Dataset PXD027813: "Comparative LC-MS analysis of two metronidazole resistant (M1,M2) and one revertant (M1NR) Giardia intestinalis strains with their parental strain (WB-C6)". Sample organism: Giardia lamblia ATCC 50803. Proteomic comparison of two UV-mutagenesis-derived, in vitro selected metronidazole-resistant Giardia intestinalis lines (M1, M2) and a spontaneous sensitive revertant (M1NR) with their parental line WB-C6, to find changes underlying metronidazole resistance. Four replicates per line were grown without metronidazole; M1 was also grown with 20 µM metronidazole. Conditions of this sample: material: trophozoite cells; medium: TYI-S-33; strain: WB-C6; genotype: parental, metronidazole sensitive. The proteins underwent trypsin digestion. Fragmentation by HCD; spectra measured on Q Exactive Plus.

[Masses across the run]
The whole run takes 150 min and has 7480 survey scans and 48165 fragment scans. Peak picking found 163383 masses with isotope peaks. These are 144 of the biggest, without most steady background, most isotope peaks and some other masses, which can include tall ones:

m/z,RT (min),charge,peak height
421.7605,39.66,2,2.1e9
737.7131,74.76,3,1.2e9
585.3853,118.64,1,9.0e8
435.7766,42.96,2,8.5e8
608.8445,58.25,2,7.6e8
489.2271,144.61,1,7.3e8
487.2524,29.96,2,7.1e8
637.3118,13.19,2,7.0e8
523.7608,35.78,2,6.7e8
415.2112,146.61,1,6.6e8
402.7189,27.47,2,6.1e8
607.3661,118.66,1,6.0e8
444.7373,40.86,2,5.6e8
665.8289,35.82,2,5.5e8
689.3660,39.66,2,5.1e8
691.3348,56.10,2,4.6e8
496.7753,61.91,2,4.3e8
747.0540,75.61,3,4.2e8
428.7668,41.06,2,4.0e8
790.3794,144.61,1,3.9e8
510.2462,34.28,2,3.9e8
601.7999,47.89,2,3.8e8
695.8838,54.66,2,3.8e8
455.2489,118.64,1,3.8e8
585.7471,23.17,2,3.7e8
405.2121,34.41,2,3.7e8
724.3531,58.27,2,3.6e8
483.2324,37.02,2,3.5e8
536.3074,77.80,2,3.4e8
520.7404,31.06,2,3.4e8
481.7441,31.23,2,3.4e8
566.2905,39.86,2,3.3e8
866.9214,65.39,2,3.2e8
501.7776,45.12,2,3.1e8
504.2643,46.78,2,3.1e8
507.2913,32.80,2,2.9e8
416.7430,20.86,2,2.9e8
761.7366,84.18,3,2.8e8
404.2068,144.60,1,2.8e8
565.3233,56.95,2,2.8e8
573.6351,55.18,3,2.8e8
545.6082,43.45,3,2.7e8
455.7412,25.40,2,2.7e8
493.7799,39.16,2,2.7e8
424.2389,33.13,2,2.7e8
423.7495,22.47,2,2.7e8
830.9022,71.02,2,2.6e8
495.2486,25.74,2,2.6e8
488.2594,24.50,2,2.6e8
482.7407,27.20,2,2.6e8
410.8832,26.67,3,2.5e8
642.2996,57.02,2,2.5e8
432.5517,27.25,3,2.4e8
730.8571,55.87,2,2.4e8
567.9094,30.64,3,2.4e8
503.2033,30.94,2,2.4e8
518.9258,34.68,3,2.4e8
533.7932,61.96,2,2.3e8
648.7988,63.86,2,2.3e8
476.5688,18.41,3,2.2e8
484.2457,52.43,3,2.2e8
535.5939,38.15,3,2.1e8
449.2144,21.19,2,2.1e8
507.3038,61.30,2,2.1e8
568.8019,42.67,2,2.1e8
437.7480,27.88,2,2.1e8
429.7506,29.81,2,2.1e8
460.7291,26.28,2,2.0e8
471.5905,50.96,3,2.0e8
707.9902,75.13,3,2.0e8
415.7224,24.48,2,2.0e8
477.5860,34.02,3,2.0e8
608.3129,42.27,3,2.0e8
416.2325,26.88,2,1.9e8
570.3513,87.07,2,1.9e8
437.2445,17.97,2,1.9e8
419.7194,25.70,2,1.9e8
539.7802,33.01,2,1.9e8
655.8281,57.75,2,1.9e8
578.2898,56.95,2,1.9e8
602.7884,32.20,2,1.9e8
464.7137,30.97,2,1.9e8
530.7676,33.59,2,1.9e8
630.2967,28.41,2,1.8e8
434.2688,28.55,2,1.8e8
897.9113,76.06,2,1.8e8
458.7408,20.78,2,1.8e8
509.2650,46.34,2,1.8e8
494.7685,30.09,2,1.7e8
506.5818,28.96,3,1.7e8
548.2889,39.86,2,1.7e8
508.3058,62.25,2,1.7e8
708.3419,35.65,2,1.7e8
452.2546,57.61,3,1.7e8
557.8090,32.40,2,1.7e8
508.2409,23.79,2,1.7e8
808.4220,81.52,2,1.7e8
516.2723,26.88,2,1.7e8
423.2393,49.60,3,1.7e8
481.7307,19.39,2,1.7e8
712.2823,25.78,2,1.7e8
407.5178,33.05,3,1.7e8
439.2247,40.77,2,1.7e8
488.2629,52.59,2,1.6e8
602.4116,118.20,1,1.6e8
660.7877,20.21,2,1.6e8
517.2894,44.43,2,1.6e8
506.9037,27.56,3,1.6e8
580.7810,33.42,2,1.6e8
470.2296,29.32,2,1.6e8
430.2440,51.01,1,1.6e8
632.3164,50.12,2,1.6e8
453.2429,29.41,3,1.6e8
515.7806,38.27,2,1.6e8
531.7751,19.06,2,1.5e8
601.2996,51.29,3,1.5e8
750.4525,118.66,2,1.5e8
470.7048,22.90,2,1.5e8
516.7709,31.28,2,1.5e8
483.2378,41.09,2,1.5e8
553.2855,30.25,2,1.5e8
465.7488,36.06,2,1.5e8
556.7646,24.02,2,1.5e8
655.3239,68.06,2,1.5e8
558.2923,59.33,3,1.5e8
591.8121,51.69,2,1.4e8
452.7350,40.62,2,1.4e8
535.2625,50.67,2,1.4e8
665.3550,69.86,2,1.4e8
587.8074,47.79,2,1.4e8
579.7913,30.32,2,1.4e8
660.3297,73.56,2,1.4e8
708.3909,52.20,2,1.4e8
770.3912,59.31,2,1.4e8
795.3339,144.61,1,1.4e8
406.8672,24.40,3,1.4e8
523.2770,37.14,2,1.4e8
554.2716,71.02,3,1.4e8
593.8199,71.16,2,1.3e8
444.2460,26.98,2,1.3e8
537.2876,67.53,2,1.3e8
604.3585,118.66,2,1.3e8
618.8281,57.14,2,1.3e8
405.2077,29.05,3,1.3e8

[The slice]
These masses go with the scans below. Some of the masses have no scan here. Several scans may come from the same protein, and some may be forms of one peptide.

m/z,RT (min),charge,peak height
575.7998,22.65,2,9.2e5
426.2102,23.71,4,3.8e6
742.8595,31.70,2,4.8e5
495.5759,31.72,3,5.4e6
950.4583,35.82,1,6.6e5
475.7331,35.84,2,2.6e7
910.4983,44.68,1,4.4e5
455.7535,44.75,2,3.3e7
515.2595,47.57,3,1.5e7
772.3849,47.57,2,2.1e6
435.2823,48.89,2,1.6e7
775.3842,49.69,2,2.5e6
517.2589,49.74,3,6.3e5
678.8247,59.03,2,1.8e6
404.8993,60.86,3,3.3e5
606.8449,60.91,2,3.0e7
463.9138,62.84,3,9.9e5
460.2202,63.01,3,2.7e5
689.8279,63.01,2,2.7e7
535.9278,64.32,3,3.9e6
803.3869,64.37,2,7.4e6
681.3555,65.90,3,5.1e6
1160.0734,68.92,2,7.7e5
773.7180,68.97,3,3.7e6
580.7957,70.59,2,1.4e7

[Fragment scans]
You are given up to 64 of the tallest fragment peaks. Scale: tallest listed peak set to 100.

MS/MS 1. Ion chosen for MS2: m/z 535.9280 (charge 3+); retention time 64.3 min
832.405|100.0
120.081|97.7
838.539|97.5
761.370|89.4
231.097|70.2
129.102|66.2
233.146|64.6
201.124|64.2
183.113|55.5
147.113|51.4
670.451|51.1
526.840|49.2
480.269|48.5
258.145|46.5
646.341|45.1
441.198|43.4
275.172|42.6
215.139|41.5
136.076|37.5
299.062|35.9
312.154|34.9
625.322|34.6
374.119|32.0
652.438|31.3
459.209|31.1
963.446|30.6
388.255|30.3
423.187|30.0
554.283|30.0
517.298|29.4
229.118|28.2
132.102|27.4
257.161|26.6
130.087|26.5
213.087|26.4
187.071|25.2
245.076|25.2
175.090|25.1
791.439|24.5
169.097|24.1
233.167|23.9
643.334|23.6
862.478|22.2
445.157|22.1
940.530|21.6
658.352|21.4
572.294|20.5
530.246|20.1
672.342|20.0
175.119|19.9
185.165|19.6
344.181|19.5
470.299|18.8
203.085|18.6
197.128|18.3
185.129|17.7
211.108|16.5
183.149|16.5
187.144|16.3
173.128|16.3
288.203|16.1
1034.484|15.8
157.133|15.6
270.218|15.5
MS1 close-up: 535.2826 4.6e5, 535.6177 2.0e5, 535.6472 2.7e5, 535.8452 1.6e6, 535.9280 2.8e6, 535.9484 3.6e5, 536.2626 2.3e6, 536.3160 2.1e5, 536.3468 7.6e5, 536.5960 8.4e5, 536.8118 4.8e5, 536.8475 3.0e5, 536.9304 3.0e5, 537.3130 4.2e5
Possible sequences:
  EVTEIAMADEEIQK, probability 0.99
Source protein: Stress-induced-phosphoprotein 1 (GL50803_0027310, A8BX22)
Peak labels: 832.405 = y7, 761.370 = y6, 129.102 = y1-H2O, 201.124 = a2, 147.113 = y1, 258.145 = y2-NH3, 646.341 = y5, 441.198 = b4-H2O, 275.172 = y2, 312.154 = b3-H2O, 625.322 = b6-H2O, 374.119 = int(DEE), 459.209 = b4, 963.446 = y8, 388.255 = y3, 554.283 = b5-H2O, 517.298 = y4, 229.118 = b2, 257.161 = y2-H2O, 130.087 = y1-NH3, 643.334 = b6, 445.157 = int(ADEE), 572.294 = b5, 344.181 = int(TEI), 211.108 = b2-H2O, 1034.484 = y9

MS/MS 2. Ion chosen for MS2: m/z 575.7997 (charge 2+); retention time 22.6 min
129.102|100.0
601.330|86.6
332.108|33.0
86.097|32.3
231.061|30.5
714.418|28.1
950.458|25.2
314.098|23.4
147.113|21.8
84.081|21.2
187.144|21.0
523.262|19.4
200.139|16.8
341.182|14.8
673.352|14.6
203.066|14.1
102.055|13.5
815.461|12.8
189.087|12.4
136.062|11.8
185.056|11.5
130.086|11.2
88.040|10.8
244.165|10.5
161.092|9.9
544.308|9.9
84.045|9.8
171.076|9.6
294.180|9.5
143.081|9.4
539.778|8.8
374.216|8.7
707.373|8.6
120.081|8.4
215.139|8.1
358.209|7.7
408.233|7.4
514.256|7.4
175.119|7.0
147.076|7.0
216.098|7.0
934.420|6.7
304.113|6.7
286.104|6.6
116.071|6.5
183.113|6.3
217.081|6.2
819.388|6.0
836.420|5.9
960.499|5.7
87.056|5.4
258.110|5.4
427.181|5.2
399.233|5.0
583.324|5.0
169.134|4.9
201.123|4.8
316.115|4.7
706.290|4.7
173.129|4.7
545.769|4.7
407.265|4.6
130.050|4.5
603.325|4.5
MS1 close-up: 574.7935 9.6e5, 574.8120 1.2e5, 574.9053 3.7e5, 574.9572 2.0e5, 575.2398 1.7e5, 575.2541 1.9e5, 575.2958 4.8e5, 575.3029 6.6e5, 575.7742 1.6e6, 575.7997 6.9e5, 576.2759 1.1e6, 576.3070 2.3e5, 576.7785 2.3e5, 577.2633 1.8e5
Possible sequences:
  AKNEGNELFK at M+1, probability 0.99
Source protein: Stress-induced-phosphoprotein 1 (GL50803_0027310, A8BX22)
Peak labels: 129.102 = y1-H2O, 86.097 = immonium L/I, 950.458 = y8, 147.113 = y1, 84.081 = immonium K-NH3, 200.139 = b2, 102.055 = immonium E, 130.086 = y1-NH3, 84.045 = immonium E-H2O, 294.180 = y2, 539.778 = y9++, 707.373 = y6, 120.081 = immonium F, 183.113 = b2-NH3, 819.388 = y7-NH3, 836.420 = y7, 87.056 = immonium N, 407.265 = y3

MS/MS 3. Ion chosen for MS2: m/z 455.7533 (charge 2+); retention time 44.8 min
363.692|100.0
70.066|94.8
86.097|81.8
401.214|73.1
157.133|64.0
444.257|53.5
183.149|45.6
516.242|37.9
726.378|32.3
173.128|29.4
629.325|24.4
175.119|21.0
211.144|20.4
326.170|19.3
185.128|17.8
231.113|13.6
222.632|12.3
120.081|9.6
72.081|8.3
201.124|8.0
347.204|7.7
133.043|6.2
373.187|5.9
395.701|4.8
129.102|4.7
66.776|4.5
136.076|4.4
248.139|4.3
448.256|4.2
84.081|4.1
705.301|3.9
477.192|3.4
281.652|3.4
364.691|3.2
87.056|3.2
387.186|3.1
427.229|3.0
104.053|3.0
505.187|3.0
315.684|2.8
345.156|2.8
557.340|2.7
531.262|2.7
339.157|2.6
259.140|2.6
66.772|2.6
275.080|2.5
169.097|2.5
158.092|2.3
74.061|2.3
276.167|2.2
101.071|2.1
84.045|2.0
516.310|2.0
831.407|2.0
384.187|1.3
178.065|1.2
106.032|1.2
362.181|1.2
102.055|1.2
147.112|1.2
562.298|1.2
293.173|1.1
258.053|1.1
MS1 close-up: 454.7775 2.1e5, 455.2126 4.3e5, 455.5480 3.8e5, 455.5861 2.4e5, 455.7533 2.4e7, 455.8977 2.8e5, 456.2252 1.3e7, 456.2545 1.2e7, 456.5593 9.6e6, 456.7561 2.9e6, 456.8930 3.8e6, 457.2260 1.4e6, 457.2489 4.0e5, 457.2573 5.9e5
Possible sequences:
  ALPLDPER, probability 0.99
Source protein: Stress-induced-phosphoprotein 1 (GL50803_0027310, A8BX22)
Peak labels: 363.692 = y6++, 70.066 = immonium P, 86.097 = immonium L/I, 401.214 = y3, 157.133 = a2, 183.149 = int(LP-CO), 516.242 = y4, 726.378 = y6, 629.325 = y5, 175.119 = y1, 211.144 = int(LP), 326.170 = int(PLD), 185.128 = b2, 158.092 = y1-NH3, 84.045 = immonium E-H2O, 384.187 = y3-NH3, 102.055 = immonium E

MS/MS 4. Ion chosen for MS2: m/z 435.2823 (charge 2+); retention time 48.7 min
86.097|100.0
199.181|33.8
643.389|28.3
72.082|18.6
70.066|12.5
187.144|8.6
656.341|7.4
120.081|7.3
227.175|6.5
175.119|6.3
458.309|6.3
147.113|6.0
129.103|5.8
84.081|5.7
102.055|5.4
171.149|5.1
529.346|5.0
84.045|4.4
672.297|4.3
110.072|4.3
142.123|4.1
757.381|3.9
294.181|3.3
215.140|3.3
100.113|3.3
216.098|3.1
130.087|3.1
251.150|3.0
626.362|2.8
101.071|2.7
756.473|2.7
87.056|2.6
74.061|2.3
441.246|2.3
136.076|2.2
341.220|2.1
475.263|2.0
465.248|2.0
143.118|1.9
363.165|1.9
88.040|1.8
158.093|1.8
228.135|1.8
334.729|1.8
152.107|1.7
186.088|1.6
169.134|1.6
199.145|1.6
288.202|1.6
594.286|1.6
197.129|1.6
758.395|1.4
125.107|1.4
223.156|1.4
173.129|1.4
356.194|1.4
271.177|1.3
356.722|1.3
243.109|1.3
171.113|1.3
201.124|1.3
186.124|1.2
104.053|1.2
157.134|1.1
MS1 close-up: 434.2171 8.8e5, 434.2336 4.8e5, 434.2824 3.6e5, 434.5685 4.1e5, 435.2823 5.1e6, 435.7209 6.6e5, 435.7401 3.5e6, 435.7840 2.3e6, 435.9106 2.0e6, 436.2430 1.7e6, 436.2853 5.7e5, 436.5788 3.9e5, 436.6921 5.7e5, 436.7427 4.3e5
Possible sequences:
  LINAGIIR, probability 0.99
Source protein: Stress-induced-phosphoprotein 1 (GL50803_0027310, A8BX22)
Peak labels: 86.097 = immonium L/I, 199.181 = a2, 643.389 = y6, 227.175 = b2, 175.119 = y1, 458.309 = y4, 529.346 = y5, 626.362 = y6-NH3, 756.473 = y7, 87.056 = immonium N, 341.220 = b3, 143.118 = int(GI-CO), 158.093 = y1-NH3, 228.135 = int(IN), 186.088 = int(NA), 288.202 = y2, 356.194 = int(INAG), 271.177 = y2-NH3, 243.109 = int(NAG), 171.113 = int(GI)

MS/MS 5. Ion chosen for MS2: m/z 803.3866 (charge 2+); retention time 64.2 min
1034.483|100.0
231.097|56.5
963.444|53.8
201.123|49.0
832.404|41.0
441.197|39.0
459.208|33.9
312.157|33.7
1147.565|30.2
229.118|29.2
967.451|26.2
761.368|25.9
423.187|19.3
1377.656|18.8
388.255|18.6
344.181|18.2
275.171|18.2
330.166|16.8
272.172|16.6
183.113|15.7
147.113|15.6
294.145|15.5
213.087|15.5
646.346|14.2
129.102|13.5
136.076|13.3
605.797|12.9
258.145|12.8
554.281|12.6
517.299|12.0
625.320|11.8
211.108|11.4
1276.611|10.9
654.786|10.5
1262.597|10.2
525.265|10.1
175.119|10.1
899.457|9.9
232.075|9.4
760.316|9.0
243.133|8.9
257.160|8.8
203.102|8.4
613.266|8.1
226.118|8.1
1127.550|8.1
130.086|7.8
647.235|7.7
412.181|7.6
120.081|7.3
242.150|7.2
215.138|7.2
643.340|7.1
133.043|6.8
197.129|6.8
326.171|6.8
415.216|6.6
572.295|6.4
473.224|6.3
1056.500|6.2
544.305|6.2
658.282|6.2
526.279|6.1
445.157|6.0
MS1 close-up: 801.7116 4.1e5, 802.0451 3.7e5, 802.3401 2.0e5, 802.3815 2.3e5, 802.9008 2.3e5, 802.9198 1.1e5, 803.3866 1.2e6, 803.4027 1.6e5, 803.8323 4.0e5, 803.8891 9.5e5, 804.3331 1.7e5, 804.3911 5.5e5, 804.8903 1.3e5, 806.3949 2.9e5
The same neutral mass as scan 1, at another charge and at about the same time. The peaks in common include that scan's y2, y3, y4, y5, y6, y7, y8 and y9.
Possible sequences:
  EVTEIAMADEEIQK, probability 0.99
Source protein: Stress-induced-phosphoprotein 1 (GL50803_0027310, A8BX22)
Peak labels: 1034.483 = y9, 231.097 = int(TE), 963.444 = y8, 201.123 = a2, 832.404 = y7, 441.197 = b4-H2O, 459.208 = b4, 312.157 = b3-H2O, 1147.565 = y10, 229.118 = b2, 761.368 = y6, 1377.656 = y12, 388.255 = y3, 344.181 = int(TEI), 275.171 = y2, 330.166 = b3, 147.113 = y1, 213.087 = int(TE-H2O), 646.346 = y5, 129.102 = y1-H2O, 258.145 = y2-NH3, 554.281 = b5-H2O, 517.299 = y4, 625.320 = b6-H2O, 211.108 = b2-H2O, 1276.611 = y11, 243.133 = int(EI), 257.160 = y2-H2O, 203.102 = int(TE-CO), 130.086 = y1-NH3, 242.150 = int(IQ), 215.138 = int(EI-CO), 326.171 = int(TEI-H2O), 415.216 = int(TEIA), 572.295 = b5, 473.224 = y8-H2O++, 445.157 = int(ADEE)

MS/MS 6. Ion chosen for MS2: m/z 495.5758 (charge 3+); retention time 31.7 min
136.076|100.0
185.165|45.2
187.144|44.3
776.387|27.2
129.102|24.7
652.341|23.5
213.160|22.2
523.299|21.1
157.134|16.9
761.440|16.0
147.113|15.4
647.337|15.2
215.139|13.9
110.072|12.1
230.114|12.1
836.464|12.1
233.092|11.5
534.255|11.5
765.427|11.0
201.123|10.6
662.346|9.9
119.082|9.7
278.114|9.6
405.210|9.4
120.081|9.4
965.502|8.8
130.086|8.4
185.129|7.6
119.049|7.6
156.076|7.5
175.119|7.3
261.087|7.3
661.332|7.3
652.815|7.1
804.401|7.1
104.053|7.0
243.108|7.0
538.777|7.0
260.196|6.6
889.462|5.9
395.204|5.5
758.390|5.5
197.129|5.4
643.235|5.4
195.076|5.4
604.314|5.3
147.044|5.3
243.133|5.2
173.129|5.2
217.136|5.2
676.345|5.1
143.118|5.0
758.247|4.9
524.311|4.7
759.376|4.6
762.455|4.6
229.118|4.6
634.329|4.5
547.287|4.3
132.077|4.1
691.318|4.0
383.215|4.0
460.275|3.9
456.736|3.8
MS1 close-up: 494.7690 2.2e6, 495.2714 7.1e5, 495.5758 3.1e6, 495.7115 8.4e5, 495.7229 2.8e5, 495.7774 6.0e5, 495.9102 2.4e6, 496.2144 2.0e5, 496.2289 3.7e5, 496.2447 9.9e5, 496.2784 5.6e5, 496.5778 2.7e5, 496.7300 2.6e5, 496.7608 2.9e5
Possible sequences:
  YNNQEALEGYRK, probability 0.99
Source protein: Stress-induced-phosphoprotein 1 (GL50803_0027310, A8BX22)
Peak labels: 136.076 = immonium Y, 129.102 = y1-H2O, 652.341 = y5, 523.299 = y4, 147.113 = y1, 836.464 = y7, 765.427 = y6, 278.114 = b2, 965.502 = y8, 130.086 = y1-NH3, 261.087 = b2-NH3, 661.332 = y11++, 652.815 = y11-NH3++, 538.777 = y9-NH3++, 604.314 = y10++, 634.329 = y5-H2O, 547.287 = y9++, 383.215 = y6++

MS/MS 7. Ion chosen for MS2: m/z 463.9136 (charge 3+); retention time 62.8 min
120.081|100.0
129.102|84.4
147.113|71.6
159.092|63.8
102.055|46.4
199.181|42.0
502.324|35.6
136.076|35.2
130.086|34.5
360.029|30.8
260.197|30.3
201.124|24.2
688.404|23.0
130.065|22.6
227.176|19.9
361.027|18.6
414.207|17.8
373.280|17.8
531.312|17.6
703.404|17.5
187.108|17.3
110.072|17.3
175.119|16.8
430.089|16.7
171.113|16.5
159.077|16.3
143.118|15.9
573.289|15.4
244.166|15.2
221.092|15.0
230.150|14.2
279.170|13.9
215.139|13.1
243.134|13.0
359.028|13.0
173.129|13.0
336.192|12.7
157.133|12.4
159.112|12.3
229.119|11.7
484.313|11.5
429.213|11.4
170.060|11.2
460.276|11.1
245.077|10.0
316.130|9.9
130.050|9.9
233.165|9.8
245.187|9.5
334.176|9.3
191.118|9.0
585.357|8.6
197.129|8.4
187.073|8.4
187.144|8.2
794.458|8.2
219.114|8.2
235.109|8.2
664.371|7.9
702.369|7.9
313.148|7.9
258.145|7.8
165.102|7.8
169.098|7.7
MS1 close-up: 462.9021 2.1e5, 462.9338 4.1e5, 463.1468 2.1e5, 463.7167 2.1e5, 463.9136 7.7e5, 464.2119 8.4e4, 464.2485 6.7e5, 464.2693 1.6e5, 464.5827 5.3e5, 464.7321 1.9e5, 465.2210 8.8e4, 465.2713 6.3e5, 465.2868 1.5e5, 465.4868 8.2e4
Possible sequences:
  TKVEDEWELIK, probability 0.99
Source protein: Stress-induced-phosphoprotein 1 (GL50803_0027310, A8BX22)
Peak labels: 129.102 = y1-H2O, 147.113 = y1, 159.092 = immonium W, 102.055 = immonium E, 502.324 = y4, 130.086 = y1-NH3, 260.197 = y2, 688.404 = y5, 373.280 = y3, 573.289 = b5, 230.150 = b2, 336.192 = y5-NH3++, 484.313 = y4-H2O, 429.213 = int(WEL), 187.144 = y3++

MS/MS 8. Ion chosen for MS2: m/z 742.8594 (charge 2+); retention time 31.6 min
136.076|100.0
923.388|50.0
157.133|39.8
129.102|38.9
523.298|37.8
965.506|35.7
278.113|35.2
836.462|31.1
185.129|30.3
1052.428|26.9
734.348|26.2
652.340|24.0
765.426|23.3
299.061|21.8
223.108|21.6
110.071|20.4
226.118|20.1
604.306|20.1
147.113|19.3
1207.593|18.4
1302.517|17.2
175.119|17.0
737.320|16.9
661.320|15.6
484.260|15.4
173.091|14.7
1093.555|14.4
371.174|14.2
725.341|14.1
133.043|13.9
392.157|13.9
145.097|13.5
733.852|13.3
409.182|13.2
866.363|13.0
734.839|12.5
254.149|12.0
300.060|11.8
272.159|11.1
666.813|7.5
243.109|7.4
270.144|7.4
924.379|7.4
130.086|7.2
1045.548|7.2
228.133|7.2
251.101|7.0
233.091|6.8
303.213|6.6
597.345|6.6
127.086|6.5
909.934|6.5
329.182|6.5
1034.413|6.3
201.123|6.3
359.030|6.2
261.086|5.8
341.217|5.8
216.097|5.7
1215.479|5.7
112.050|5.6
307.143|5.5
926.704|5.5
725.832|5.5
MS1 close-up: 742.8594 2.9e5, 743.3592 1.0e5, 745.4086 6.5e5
The same neutral mass as scan 6, at another charge and at about the same time. The peaks in common include scan 6's y1, y4, y5, y6, y7, y8, y10++ and y11++.
Possible sequences:
  YNNQEALEGYRK, probability 0.99
Source protein: Stress-induced-phosphoprotein 1 (GL50803_0027310, A8BX22)
Peak labels: 136.076 = immonium Y, 129.102 = y1-H2O, 523.298 = y4, 965.506 = y8, 278.113 = b2, 836.462 = y7, 734.348 = prec-NH3++, 652.340 = y5, 765.426 = y6, 604.306 = y10++, 147.113 = y1, 1207.593 = y10, 661.320 = y11++, 1093.555 = y9, 392.157 = b3, 733.852 = prec-H2O++, 243.109 = int(NQ), 130.086 = y1-NH3, 303.213 = y2, 261.086 = b2-NH3
Probably co-isolated: ALSYEGEGNTGTC[Carbamidomethyl]K [z=2] - 185.129 = b2, 272.159 = b3, 307.143 = y2, 737.320 = y7, 866.363 = y8, 923.388 = y9, 1052.428 = y10, 1302.517 = y12

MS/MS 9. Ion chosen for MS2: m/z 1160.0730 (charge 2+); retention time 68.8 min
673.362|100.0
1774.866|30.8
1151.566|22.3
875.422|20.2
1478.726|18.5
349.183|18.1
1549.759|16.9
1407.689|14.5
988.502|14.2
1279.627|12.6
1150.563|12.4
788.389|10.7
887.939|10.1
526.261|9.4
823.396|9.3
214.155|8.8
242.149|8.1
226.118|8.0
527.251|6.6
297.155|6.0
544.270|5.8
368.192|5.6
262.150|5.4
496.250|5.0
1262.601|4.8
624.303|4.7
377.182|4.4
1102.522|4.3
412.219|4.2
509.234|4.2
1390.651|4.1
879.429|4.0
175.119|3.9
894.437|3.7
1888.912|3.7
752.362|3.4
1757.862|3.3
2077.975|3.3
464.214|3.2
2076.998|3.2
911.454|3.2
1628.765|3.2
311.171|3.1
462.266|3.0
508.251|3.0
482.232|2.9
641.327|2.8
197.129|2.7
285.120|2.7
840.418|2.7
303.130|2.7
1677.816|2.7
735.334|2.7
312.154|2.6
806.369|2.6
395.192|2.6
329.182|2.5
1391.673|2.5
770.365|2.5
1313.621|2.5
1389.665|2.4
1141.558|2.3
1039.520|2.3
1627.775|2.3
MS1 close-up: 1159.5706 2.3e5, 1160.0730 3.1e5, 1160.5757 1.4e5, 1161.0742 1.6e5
Possible sequences:
  QISTNPQAAQQYLSDPNISSR at M+1, probability 0.99
Source protein: Stress-induced-phosphoprotein 1 (GL50803_0027310, A8BX22)
Peak labels: 673.362 = y6, 1774.866 = y16, 1151.566 = y10, 875.422 = y8, 1478.726 = y13, 349.183 = y3, 1549.759 = y14, 1407.689 = y12, 988.502 = y9, 1279.627 = y11, 1150.563 = prec-H2O++, 788.389 = y7, 887.939 = y16++, 526.261 = b5-H2O, 823.396 = b8-NH3, 214.155 = a2, 242.149 = b2, 226.118 = int(PQ), 527.251 = b5-NH3, 297.155 = int(PQA), 544.270 = b5, 368.192 = int(PQAA), 262.150 = y2, 496.250 = int(PQAAQ), 1262.601 = y11-NH3, 624.303 = b6-NH3, 412.219 = b4-H2O, 1390.651 = y12-NH3, 879.429 = y16-NH3++, 175.119 = y1, 894.437 = b9-NH3, 1888.912 = y17, 752.362 = b7-NH3, 2076.998 = y19, 911.454 = b9, 1628.765 = b15-NH3, 311.171 = b3-H2O, 462.266 = y4, 641.327 = b6, 285.120 = int(STN-H2O), 840.418 = b8, 303.130 = int(STN), 1677.816 = y15, 312.154 = b3-NH3, 329.182 = b3, 1313.621 = b12-NH3, 1389.665 = y12-H2O, 1039.520 = b10, 1627.775 = b15-H2O

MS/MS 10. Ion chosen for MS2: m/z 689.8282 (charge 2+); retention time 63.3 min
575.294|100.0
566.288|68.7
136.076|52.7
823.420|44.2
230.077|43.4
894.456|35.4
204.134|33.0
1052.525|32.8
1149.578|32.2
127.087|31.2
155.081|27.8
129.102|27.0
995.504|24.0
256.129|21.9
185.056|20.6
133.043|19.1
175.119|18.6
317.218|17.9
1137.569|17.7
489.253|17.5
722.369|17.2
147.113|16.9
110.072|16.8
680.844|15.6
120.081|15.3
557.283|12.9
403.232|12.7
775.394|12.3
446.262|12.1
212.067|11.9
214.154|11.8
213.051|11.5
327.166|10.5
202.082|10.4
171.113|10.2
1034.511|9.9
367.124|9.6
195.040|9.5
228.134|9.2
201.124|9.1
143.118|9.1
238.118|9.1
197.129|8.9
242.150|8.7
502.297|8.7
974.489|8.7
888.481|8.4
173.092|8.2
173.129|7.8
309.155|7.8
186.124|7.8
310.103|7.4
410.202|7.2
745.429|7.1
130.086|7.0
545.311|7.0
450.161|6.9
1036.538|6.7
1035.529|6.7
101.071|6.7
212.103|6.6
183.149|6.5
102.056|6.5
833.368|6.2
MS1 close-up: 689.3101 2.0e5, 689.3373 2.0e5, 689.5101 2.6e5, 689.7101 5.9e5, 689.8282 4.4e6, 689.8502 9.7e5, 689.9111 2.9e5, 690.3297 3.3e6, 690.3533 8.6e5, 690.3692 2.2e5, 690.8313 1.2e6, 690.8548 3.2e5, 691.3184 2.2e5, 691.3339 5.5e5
Possible sequences:
  DNPGTATFEELGK, probability 0.99
Source protein: Stress-induced-phosphoprotein 1 (GL50803_0027310, A8BX22)
Peak labels: 566.288 = y11-H2O++, 823.420 = y7, 230.077 = b2, 894.456 = y8, 204.134 = y2, 1052.525 = y10, 1149.578 = y11, 127.087 = int(PG-CO), 155.081 = int(PG), 129.102 = y1-H2O, 995.504 = y9, 256.129 = int(PGT), 317.218 = y3, 489.253 = y9-H2O++, 722.369 = y6, 147.113 = y1, 120.081 = immonium F, 446.262 = y4, 212.067 = b2-H2O, 213.051 = b2-NH3, 327.166 = int(PGTA), 202.082 = a2, 171.113 = int(LG), 1034.511 = y10-H2O, 367.124 = b4-NH3, 143.118 = int(LG-CO), 238.118 = int(PGT-H2O), 173.092 = int(TA), 186.124 = y2-H2O, 310.103 = b3-NH3, 130.086 = y1-NH3, 212.103 = int(NP), 102.056 = immonium E

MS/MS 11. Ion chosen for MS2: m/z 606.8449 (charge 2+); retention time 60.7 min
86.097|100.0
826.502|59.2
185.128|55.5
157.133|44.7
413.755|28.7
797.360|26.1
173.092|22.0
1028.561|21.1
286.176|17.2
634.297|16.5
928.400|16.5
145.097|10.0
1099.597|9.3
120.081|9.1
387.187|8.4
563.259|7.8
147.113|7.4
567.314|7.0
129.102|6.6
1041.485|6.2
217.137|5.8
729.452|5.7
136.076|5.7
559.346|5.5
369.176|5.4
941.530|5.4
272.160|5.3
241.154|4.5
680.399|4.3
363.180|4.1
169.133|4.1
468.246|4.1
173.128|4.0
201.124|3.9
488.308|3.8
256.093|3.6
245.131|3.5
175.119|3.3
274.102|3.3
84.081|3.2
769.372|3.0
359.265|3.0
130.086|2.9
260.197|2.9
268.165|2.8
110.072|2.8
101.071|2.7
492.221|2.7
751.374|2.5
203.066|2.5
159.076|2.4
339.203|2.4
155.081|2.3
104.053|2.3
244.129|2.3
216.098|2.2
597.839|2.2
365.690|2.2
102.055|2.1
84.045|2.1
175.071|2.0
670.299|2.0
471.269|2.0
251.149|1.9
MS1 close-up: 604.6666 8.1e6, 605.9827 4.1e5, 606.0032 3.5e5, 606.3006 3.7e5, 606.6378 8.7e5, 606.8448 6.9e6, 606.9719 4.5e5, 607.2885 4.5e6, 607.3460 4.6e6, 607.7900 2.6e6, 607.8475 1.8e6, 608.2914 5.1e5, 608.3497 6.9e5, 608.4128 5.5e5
Possible sequences:
  IASDPGLAEVIK, probability 0.99
Source protein: Stress-induced-phosphoprotein 1 (GL50803_0027310, A8BX22)
Peak labels: 86.097 = immonium L/I, 826.502 = y8, 185.128 = b2, 157.133 = a2, 413.755 = y8++, 1028.561 = y10, 1099.597 = y11, 387.187 = b4, 147.113 = y1, 567.314 = int(PGLAEV), 129.102 = y1-H2O, 729.452 = y7, 559.346 = y5, 369.176 = b4-H2O, 941.530 = y9, 272.160 = b3, 468.246 = int(PGLAE), 488.308 = y4, 256.093 = int(ASD-H2O), 274.102 = int(ASD), 84.081 = immonium K-NH3, 359.265 = y3, 130.086 = y1-NH3, 260.197 = y2, 268.165 = int(PGL), 203.066 = int(SD), 159.076 = int(AS), 339.203 = int(PGLA), 155.081 = int(PG), 597.839 = prec-H2O++, 102.055 = immonium E, 84.045 = immonium E-H2O, 175.071 = int(SD-CO), 471.269 = y9++
Probably co-isolated: TALMYAAEMGR [z=2] - 173.092 = b2, 175.119 = y1, 286.176 = b3, 363.180 = y3, 492.221 = y4, 563.259 = y5, 634.297 = y6, 797.360 = y7, 928.400 = y8, 1041.485 = y9

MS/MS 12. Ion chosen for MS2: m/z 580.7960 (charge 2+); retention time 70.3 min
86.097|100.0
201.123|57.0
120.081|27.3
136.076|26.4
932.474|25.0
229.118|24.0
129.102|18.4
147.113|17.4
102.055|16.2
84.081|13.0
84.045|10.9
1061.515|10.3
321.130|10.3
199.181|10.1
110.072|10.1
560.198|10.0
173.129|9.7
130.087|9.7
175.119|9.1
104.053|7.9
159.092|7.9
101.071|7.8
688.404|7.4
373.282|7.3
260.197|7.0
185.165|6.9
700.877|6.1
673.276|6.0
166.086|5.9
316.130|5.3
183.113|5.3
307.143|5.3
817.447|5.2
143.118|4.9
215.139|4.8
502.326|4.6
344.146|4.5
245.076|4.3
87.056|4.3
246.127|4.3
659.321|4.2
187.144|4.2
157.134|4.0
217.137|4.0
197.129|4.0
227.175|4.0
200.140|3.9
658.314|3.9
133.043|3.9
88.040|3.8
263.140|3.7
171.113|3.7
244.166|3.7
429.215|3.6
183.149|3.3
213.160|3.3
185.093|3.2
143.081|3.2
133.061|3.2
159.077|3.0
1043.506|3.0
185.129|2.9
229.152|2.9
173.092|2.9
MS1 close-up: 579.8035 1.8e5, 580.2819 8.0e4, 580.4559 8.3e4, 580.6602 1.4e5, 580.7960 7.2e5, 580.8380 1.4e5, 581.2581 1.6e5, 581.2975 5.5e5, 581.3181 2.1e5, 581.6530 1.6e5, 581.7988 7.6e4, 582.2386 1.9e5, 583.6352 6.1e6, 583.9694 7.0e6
Relative to scan 7, this peptide measures about 229.14 Da lighter. Recurring here: that scan's y1, y2, y3, y4 and y5. Shifted by that mass: that scan's b5 to 344.146 (b3 here).
Possible sequences:
  VEDEWELIK, probability 0.99
Source protein: Stress-induced-phosphoprotein 1 (GL50803_0027310, A8BX22)
Peak labels: 86.097 = immonium L/I, 201.123 = a2, 932.474 = y7, 229.118 = b2, 129.102 = y1-H2O, 147.113 = y1, 102.055 = immonium E, 84.081 = immonium K-NH3, 84.045 = immonium E-H2O, 1061.515 = y8, 199.181 = int(LI-CO), 560.198 = int(EDEW), 130.087 = y1-NH3, 159.092 = immonium W, 688.404 = y5, 373.282 = y3, 260.197 = y2, 316.130 = int(EW), 817.447 = y6, 502.326 = y4, 344.146 = b3, 245.076 = int(ED), 227.175 = int(LI), 88.040 = immonium D, 429.215 = int(WEL), 1043.506 = y8-H2O

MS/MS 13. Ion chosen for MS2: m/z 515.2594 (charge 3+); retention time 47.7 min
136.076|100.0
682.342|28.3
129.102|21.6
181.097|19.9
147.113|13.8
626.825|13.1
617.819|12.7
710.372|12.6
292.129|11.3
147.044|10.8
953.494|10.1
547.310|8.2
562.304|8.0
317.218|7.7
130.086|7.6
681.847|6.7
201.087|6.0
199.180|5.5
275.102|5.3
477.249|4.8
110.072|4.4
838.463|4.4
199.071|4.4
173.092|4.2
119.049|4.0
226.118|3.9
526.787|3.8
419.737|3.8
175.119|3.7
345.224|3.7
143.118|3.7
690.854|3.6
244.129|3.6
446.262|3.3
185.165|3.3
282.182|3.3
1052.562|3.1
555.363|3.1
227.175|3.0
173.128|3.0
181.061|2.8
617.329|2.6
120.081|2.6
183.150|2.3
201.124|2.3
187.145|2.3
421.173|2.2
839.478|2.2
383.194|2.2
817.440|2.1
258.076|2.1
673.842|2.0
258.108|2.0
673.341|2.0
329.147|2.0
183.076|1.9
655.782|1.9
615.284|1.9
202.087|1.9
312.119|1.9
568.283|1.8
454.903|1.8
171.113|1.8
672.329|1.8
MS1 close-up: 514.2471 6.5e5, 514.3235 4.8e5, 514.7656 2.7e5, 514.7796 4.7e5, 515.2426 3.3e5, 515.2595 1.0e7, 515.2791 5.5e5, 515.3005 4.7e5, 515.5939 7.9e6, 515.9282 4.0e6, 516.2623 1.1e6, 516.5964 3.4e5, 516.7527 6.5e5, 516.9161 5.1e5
Possible sequences:
  YQEAVDKYTEGLK, probability 0.99
Source protein: Stress-induced-phosphoprotein 1 (GL50803_0027310, A8BX22)
Peak labels: 136.076 = immonium Y, 682.342 = y12-NH3++, 129.102 = y1-H2O, 147.113 = y1, 626.825 = y11++, 617.819 = y11-H2O++, 710.372 = y6, 292.129 = b2, 953.494 = y8, 547.310 = y5, 562.304 = y10++, 317.218 = y3, 130.086 = y1-NH3, 681.847 = y12-H2O++, 201.087 = int(EA), 275.102 = b2-NH3, 477.249 = y8++, 838.463 = y7, 173.092 = int(EA-CO), 526.787 = y9++, 419.737 = y7++, 143.118 = int(AV-CO), 690.854 = y12++, 244.129 = int(DK), 446.262 = y4, 1052.562 = y9, 421.173 = b3, 258.108 = int(QE), 329.147 = int(QEA), 183.076 = int(EA-H2O), 171.113 = int(AV)

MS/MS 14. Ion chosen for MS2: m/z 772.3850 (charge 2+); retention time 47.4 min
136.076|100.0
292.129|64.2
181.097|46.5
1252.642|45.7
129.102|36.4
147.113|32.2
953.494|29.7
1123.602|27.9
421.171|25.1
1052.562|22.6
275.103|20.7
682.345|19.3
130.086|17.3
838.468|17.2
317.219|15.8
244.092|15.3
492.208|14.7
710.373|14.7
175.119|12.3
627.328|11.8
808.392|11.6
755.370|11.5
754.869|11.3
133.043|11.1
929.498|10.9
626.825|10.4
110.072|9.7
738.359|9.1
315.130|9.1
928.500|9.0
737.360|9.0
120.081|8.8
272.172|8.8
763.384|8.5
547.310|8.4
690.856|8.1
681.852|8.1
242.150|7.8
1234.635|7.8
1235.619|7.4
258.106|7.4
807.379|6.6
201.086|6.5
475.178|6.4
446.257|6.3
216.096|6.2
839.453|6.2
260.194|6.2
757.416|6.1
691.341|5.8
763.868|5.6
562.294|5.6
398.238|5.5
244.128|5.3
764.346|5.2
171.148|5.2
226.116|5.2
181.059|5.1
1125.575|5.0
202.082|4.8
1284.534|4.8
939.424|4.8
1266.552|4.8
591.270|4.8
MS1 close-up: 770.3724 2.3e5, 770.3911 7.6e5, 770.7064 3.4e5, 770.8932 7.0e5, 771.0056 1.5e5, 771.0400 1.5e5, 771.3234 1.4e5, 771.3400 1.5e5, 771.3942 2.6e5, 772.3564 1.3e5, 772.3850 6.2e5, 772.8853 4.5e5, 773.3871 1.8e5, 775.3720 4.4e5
The same neutral mass as scan 13, in a different charge state and at about the same time. Shared peaks include that scan's y4, y5, y6, y7, y8, y9, y11++ and y12++.
Possible sequences:
  YQEAVDKYTEGLK, probability 0.99
Source protein: Stress-induced-phosphoprotein 1 (GL50803_0027310, A8BX22)
Peak labels: 136.076 = immonium Y, 292.129 = b2, 1252.642 = y11, 129.102 = y1-H2O, 147.113 = y1, 953.494 = y8, 1123.602 = y10, 421.171 = b3, 1052.562 = y9, 275.103 = b2-NH3, 682.345 = y12-NH3++, 130.086 = y1-NH3, 838.468 = y7, 317.219 = y3, 492.208 = b4, 710.373 = y6, 627.328 = y11++ M+1, 626.825 = y11++, 763.384 = prec-H2O++, 547.310 = y5, 690.856 = y12++, 681.852 = y12-H2O++, 1234.635 = y11-H2O, 1235.619 = y11-NH3, 258.106 = int(QE), 201.086 = int(EA), 475.178 = b4-NH3, 446.257 = y4, 260.194 = y2, 763.868 = prec-NH3++, 244.128 = int(DK), 1266.552 = b11-H2O

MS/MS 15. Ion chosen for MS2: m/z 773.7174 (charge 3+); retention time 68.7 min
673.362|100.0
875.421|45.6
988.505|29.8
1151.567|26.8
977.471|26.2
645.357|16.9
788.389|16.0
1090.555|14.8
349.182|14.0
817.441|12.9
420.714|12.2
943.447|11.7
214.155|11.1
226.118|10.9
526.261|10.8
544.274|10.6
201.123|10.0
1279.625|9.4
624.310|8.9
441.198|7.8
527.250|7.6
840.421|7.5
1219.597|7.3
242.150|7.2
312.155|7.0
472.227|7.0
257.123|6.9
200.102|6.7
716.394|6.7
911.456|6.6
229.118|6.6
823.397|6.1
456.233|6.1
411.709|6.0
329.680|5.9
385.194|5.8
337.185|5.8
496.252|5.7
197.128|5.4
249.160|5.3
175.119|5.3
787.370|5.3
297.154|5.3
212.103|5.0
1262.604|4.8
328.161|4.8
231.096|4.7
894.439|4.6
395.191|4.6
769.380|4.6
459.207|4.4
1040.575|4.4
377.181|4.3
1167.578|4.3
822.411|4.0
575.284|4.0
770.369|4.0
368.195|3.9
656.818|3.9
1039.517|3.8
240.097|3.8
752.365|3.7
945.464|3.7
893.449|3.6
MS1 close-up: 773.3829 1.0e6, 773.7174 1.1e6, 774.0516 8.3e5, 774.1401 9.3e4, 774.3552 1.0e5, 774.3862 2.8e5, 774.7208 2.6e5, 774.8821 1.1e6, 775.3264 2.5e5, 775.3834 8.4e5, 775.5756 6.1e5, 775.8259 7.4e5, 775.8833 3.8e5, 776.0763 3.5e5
Possible sequences:
  QISTNPQAAQQYLSDPNISSR at M+1, probability 0.99
Source protein: Stress-induced-phosphoprotein 1 (GL50803_0027310, A8BX22)
Peak labels: 673.362 = y6, 875.421 = y8, 988.505 = y9, 1151.567 = y10, 788.389 = y7, 349.182 = y3, 214.155 = a2, 226.118 = int(PQ), 526.261 = b5-H2O, 544.274 = b5, 201.123 = int(IS), 1279.625 = y11, 624.310 = int(PQAAQQ), 527.250 = b5-NH3, 840.421 = b8, 242.150 = b2, 312.155 = b3-NH3, 257.123 = int(QQ), 200.102 = int(QA), 911.456 = b9, 823.397 = b8-NH3, 337.185 = y6++, 496.252 = int(PQAAQ), 175.119 = y1, 297.154 = int(PQA), 212.103 = int(NP), 1262.604 = y11-NH3, 328.161 = int(AQQ), 894.439 = b9-NH3, 769.380 = b7, 1167.578 = b11, 822.411 = b8-H2O, 368.195 = int(PQAA), 1039.517 = b10, 893.449 = b9-H2O

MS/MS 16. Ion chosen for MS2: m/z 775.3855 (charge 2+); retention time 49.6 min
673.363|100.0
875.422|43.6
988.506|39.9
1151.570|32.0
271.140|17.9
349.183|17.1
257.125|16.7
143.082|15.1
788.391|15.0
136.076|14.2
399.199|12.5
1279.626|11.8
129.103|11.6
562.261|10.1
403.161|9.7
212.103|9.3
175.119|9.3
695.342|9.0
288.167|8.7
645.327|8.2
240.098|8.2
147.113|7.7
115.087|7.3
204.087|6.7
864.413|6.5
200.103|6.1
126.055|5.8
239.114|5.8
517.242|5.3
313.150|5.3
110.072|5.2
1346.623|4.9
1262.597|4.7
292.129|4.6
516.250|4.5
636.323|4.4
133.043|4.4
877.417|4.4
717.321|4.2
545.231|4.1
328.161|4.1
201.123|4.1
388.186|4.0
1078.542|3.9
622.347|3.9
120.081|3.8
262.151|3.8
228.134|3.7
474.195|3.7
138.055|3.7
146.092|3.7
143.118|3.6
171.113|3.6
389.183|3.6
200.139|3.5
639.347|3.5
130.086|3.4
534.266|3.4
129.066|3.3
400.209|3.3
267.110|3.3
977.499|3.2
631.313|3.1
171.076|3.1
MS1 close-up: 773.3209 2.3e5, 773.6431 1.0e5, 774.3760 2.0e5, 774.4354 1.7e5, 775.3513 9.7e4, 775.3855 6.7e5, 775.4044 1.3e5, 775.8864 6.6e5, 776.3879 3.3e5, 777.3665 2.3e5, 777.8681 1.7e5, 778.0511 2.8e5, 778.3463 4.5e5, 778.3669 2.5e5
Possible sequences:
  AAQQYLSDPNISSR, probability 0.99
Source protein: Stress-induced-phosphoprotein 1 (GL50803_0027310, A8BX22)
Peak labels: 673.363 = y6, 875.422 = y8, 988.506 = y9, 1151.570 = y10, 271.140 = b3, 349.183 = y3, 257.125 = int(QQ), 143.082 = b2, 788.391 = y7, 136.076 = immonium Y, 399.199 = b4, 1279.626 = y11, 562.261 = b5, 212.103 = int(PN), 175.119 = y1, 695.342 = y12-H2O++, 115.087 = a2, 200.103 = int(AQ), 1262.597 = y11-NH3, 292.129 = int(QY), 545.231 = b5-NH3, 328.161 = int(AQQ), 201.123 = int(LS), 262.151 = y2, 228.134 = int(NI), 200.139 = int(NI-CO), 534.266 = a5, 631.313 = y11-H2O++

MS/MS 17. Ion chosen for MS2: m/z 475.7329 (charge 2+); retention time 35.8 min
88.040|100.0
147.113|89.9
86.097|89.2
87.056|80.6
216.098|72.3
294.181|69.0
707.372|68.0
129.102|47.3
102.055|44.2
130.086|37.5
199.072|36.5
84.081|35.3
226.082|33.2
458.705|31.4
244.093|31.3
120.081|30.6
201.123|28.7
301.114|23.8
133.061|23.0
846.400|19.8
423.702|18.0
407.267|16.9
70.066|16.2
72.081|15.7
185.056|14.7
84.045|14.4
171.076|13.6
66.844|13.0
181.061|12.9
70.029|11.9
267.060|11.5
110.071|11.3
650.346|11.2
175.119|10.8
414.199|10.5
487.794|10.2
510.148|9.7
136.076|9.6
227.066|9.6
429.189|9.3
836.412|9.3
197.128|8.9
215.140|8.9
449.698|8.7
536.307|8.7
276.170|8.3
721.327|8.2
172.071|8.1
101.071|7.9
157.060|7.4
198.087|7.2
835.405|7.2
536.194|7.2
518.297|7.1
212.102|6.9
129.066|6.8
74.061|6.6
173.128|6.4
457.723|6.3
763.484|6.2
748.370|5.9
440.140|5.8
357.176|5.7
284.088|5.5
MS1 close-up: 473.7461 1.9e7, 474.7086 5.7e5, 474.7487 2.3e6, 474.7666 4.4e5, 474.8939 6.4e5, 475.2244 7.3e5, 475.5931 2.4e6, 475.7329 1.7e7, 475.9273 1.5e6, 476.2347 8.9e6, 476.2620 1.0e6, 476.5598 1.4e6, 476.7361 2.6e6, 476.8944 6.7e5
Possible sequences:
  NEGNELFK, probability 0.99
Source protein: Stress-induced-phosphoprotein 1 (GL50803_0027310, A8BX22)
Peak labels: 147.113 = y1, 86.097 = immonium L/I, 87.056 = a1, 216.098 = a2, 294.181 = y2, 707.372 = y6, 129.102 = y1-H2O, 102.055 = immonium E, 130.086 = y1-NH3, 84.081 = immonium K-NH3, 226.082 = b2-H2O, 244.093 = b2, 120.081 = immonium F, 301.114 = b3, 407.267 = y3, 84.045 = immonium E-H2O, 650.346 = y5, 414.199 = int(GNEL), 227.066 = b2-NH3, 836.412 = y7, 536.307 = y4, 276.170 = y2-H2O, 172.071 = int(GN), 518.297 = y4-H2O, 357.176 = int(NEL), 284.088 = b3-NH3

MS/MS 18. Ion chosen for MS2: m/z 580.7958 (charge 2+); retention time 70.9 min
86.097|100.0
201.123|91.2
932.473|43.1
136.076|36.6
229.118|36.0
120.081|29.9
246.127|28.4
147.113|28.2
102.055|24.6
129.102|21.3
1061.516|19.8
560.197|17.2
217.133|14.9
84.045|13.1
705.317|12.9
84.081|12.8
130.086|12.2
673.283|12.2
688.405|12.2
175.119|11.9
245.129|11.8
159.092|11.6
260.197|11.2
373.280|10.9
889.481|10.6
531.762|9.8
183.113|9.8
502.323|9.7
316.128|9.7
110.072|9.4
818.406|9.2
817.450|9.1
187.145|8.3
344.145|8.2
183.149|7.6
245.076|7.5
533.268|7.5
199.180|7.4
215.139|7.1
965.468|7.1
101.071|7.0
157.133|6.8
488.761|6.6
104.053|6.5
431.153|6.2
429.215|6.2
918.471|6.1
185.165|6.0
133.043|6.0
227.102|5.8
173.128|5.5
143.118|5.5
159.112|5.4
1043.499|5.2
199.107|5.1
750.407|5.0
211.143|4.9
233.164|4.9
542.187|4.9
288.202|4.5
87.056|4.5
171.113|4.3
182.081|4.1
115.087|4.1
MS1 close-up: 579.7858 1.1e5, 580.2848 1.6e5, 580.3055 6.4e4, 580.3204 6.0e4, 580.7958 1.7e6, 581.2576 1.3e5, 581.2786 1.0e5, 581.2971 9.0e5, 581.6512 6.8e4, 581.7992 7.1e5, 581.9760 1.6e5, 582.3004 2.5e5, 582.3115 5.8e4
Same precursor as scan 12. Recurring here: that scan's y1, y2, y3, y4, y5, y6, y7 and y8.
Possible sequences:
  VEDEWELIK, probability 0.99
Source protein: Stress-induced-phosphoprotein 1 (GL50803_0027310, A8BX22)
Peak labels: 86.097 = immonium L/I, 201.123 = a2, 932.473 = y7, 229.118 = b2, 147.113 = y1, 102.055 = immonium E, 129.102 = y1-H2O, 1061.516 = y8, 560.197 = int(EDEW), 84.045 = immonium E-H2O, 84.081 = immonium K-NH3, 130.086 = y1-NH3, 688.405 = y5, 159.092 = immonium W, 260.197 = y2, 373.280 = y3, 502.323 = y4, 316.128 = int(EW), 817.450 = y6, 344.145 = b3, 245.076 = int(ED), 431.153 = int(DEW), 429.215 = int(WEL), 1043.499 = y8-H2O

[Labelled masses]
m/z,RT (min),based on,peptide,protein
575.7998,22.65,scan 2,AKNEGNELFK at M+1,Stress-induced-phosphoprotein 1 (A8BX22)
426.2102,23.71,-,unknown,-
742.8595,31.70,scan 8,YNNQEALEGYRK,Stress-induced-phosphoprotein 1 (A8BX22)
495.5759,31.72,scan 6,YNNQEALEGYRK,Stress-induced-phosphoprotein 1 (A8BX22)
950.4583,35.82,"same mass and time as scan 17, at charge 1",NEGNELFK,Stress-induced-phosphoprotein 1 (A8BX22)
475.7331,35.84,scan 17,NEGNELFK,Stress-induced-phosphoprotein 1 (A8BX22)
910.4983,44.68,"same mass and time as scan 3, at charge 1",ALPLDPER,Stress-induced-phosphoprotein 1 (A8BX22)
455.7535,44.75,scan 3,ALPLDPER,Stress-induced-phosphoprotein 1 (A8BX22)
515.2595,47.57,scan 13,YQEAVDKYTEGLK,Stress-induced-phosphoprotein 1 (A8BX22)
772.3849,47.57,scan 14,YQEAVDKYTEGLK,Stress-induced-phosphoprotein 1 (A8BX22)
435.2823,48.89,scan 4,LINAGIIR,Stress-induced-phosphoprotein 1 (A8BX22)
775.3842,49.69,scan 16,AAQQYLSDPNISSR,Stress-induced-phosphoprotein 1 (A8BX22)
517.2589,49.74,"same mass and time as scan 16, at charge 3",AAQQYLSDPNISSR,Stress-induced-phosphoprotein 1 (A8BX22)
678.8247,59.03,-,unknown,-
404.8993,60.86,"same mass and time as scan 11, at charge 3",IASDPGLAEVIK,Stress-induced-phosphoprotein 1 (A8BX22)
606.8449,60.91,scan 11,IASDPGLAEVIK,Stress-induced-phosphoprotein 1 (A8BX22)
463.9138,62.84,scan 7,TKVEDEWELIK,Stress-induced-phosphoprotein 1 (A8BX22)
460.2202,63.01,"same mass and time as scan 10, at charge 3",DNPGTATFEELGK,Stress-induced-phosphoprotein 1 (A8BX22)
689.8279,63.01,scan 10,DNPGTATFEELGK,Stress-induced-phosphoprotein 1 (A8BX22)
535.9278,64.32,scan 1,EVTEIAMADEEIQK,Stress-induced-phosphoprotein 1 (A8BX22)
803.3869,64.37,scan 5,EVTEIAMADEEIQK,Stress-induced-phosphoprotein 1 (A8BX22)
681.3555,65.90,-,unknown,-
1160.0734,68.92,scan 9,QISTNPQAAQQYLSDPNISSR at M+1,Stress-induced-phosphoprotein 1 (A8BX22)
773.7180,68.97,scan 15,QISTNPQAAQQYLSDPNISSR at M+1,Stress-induced-phosphoprotein 1 (A8BX22)
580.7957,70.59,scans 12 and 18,VEDEWELIK,Stress-induced-phosphoprotein 1 (A8BX22)

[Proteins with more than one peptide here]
- Scans 1, 2, 3, 4, 5, 6, 7, 8, 9, 10, 11, 12, 13, 14, 15, 16, 17 and 18: 13 peptides of Stress-induced-phosphoprotein 1 (GL50803_0027310, A8BX22). These scans cover residues 305-317, 356-366, 379-388, 392-412, 497-508, 527-573 and 577-584 of its 587 residues.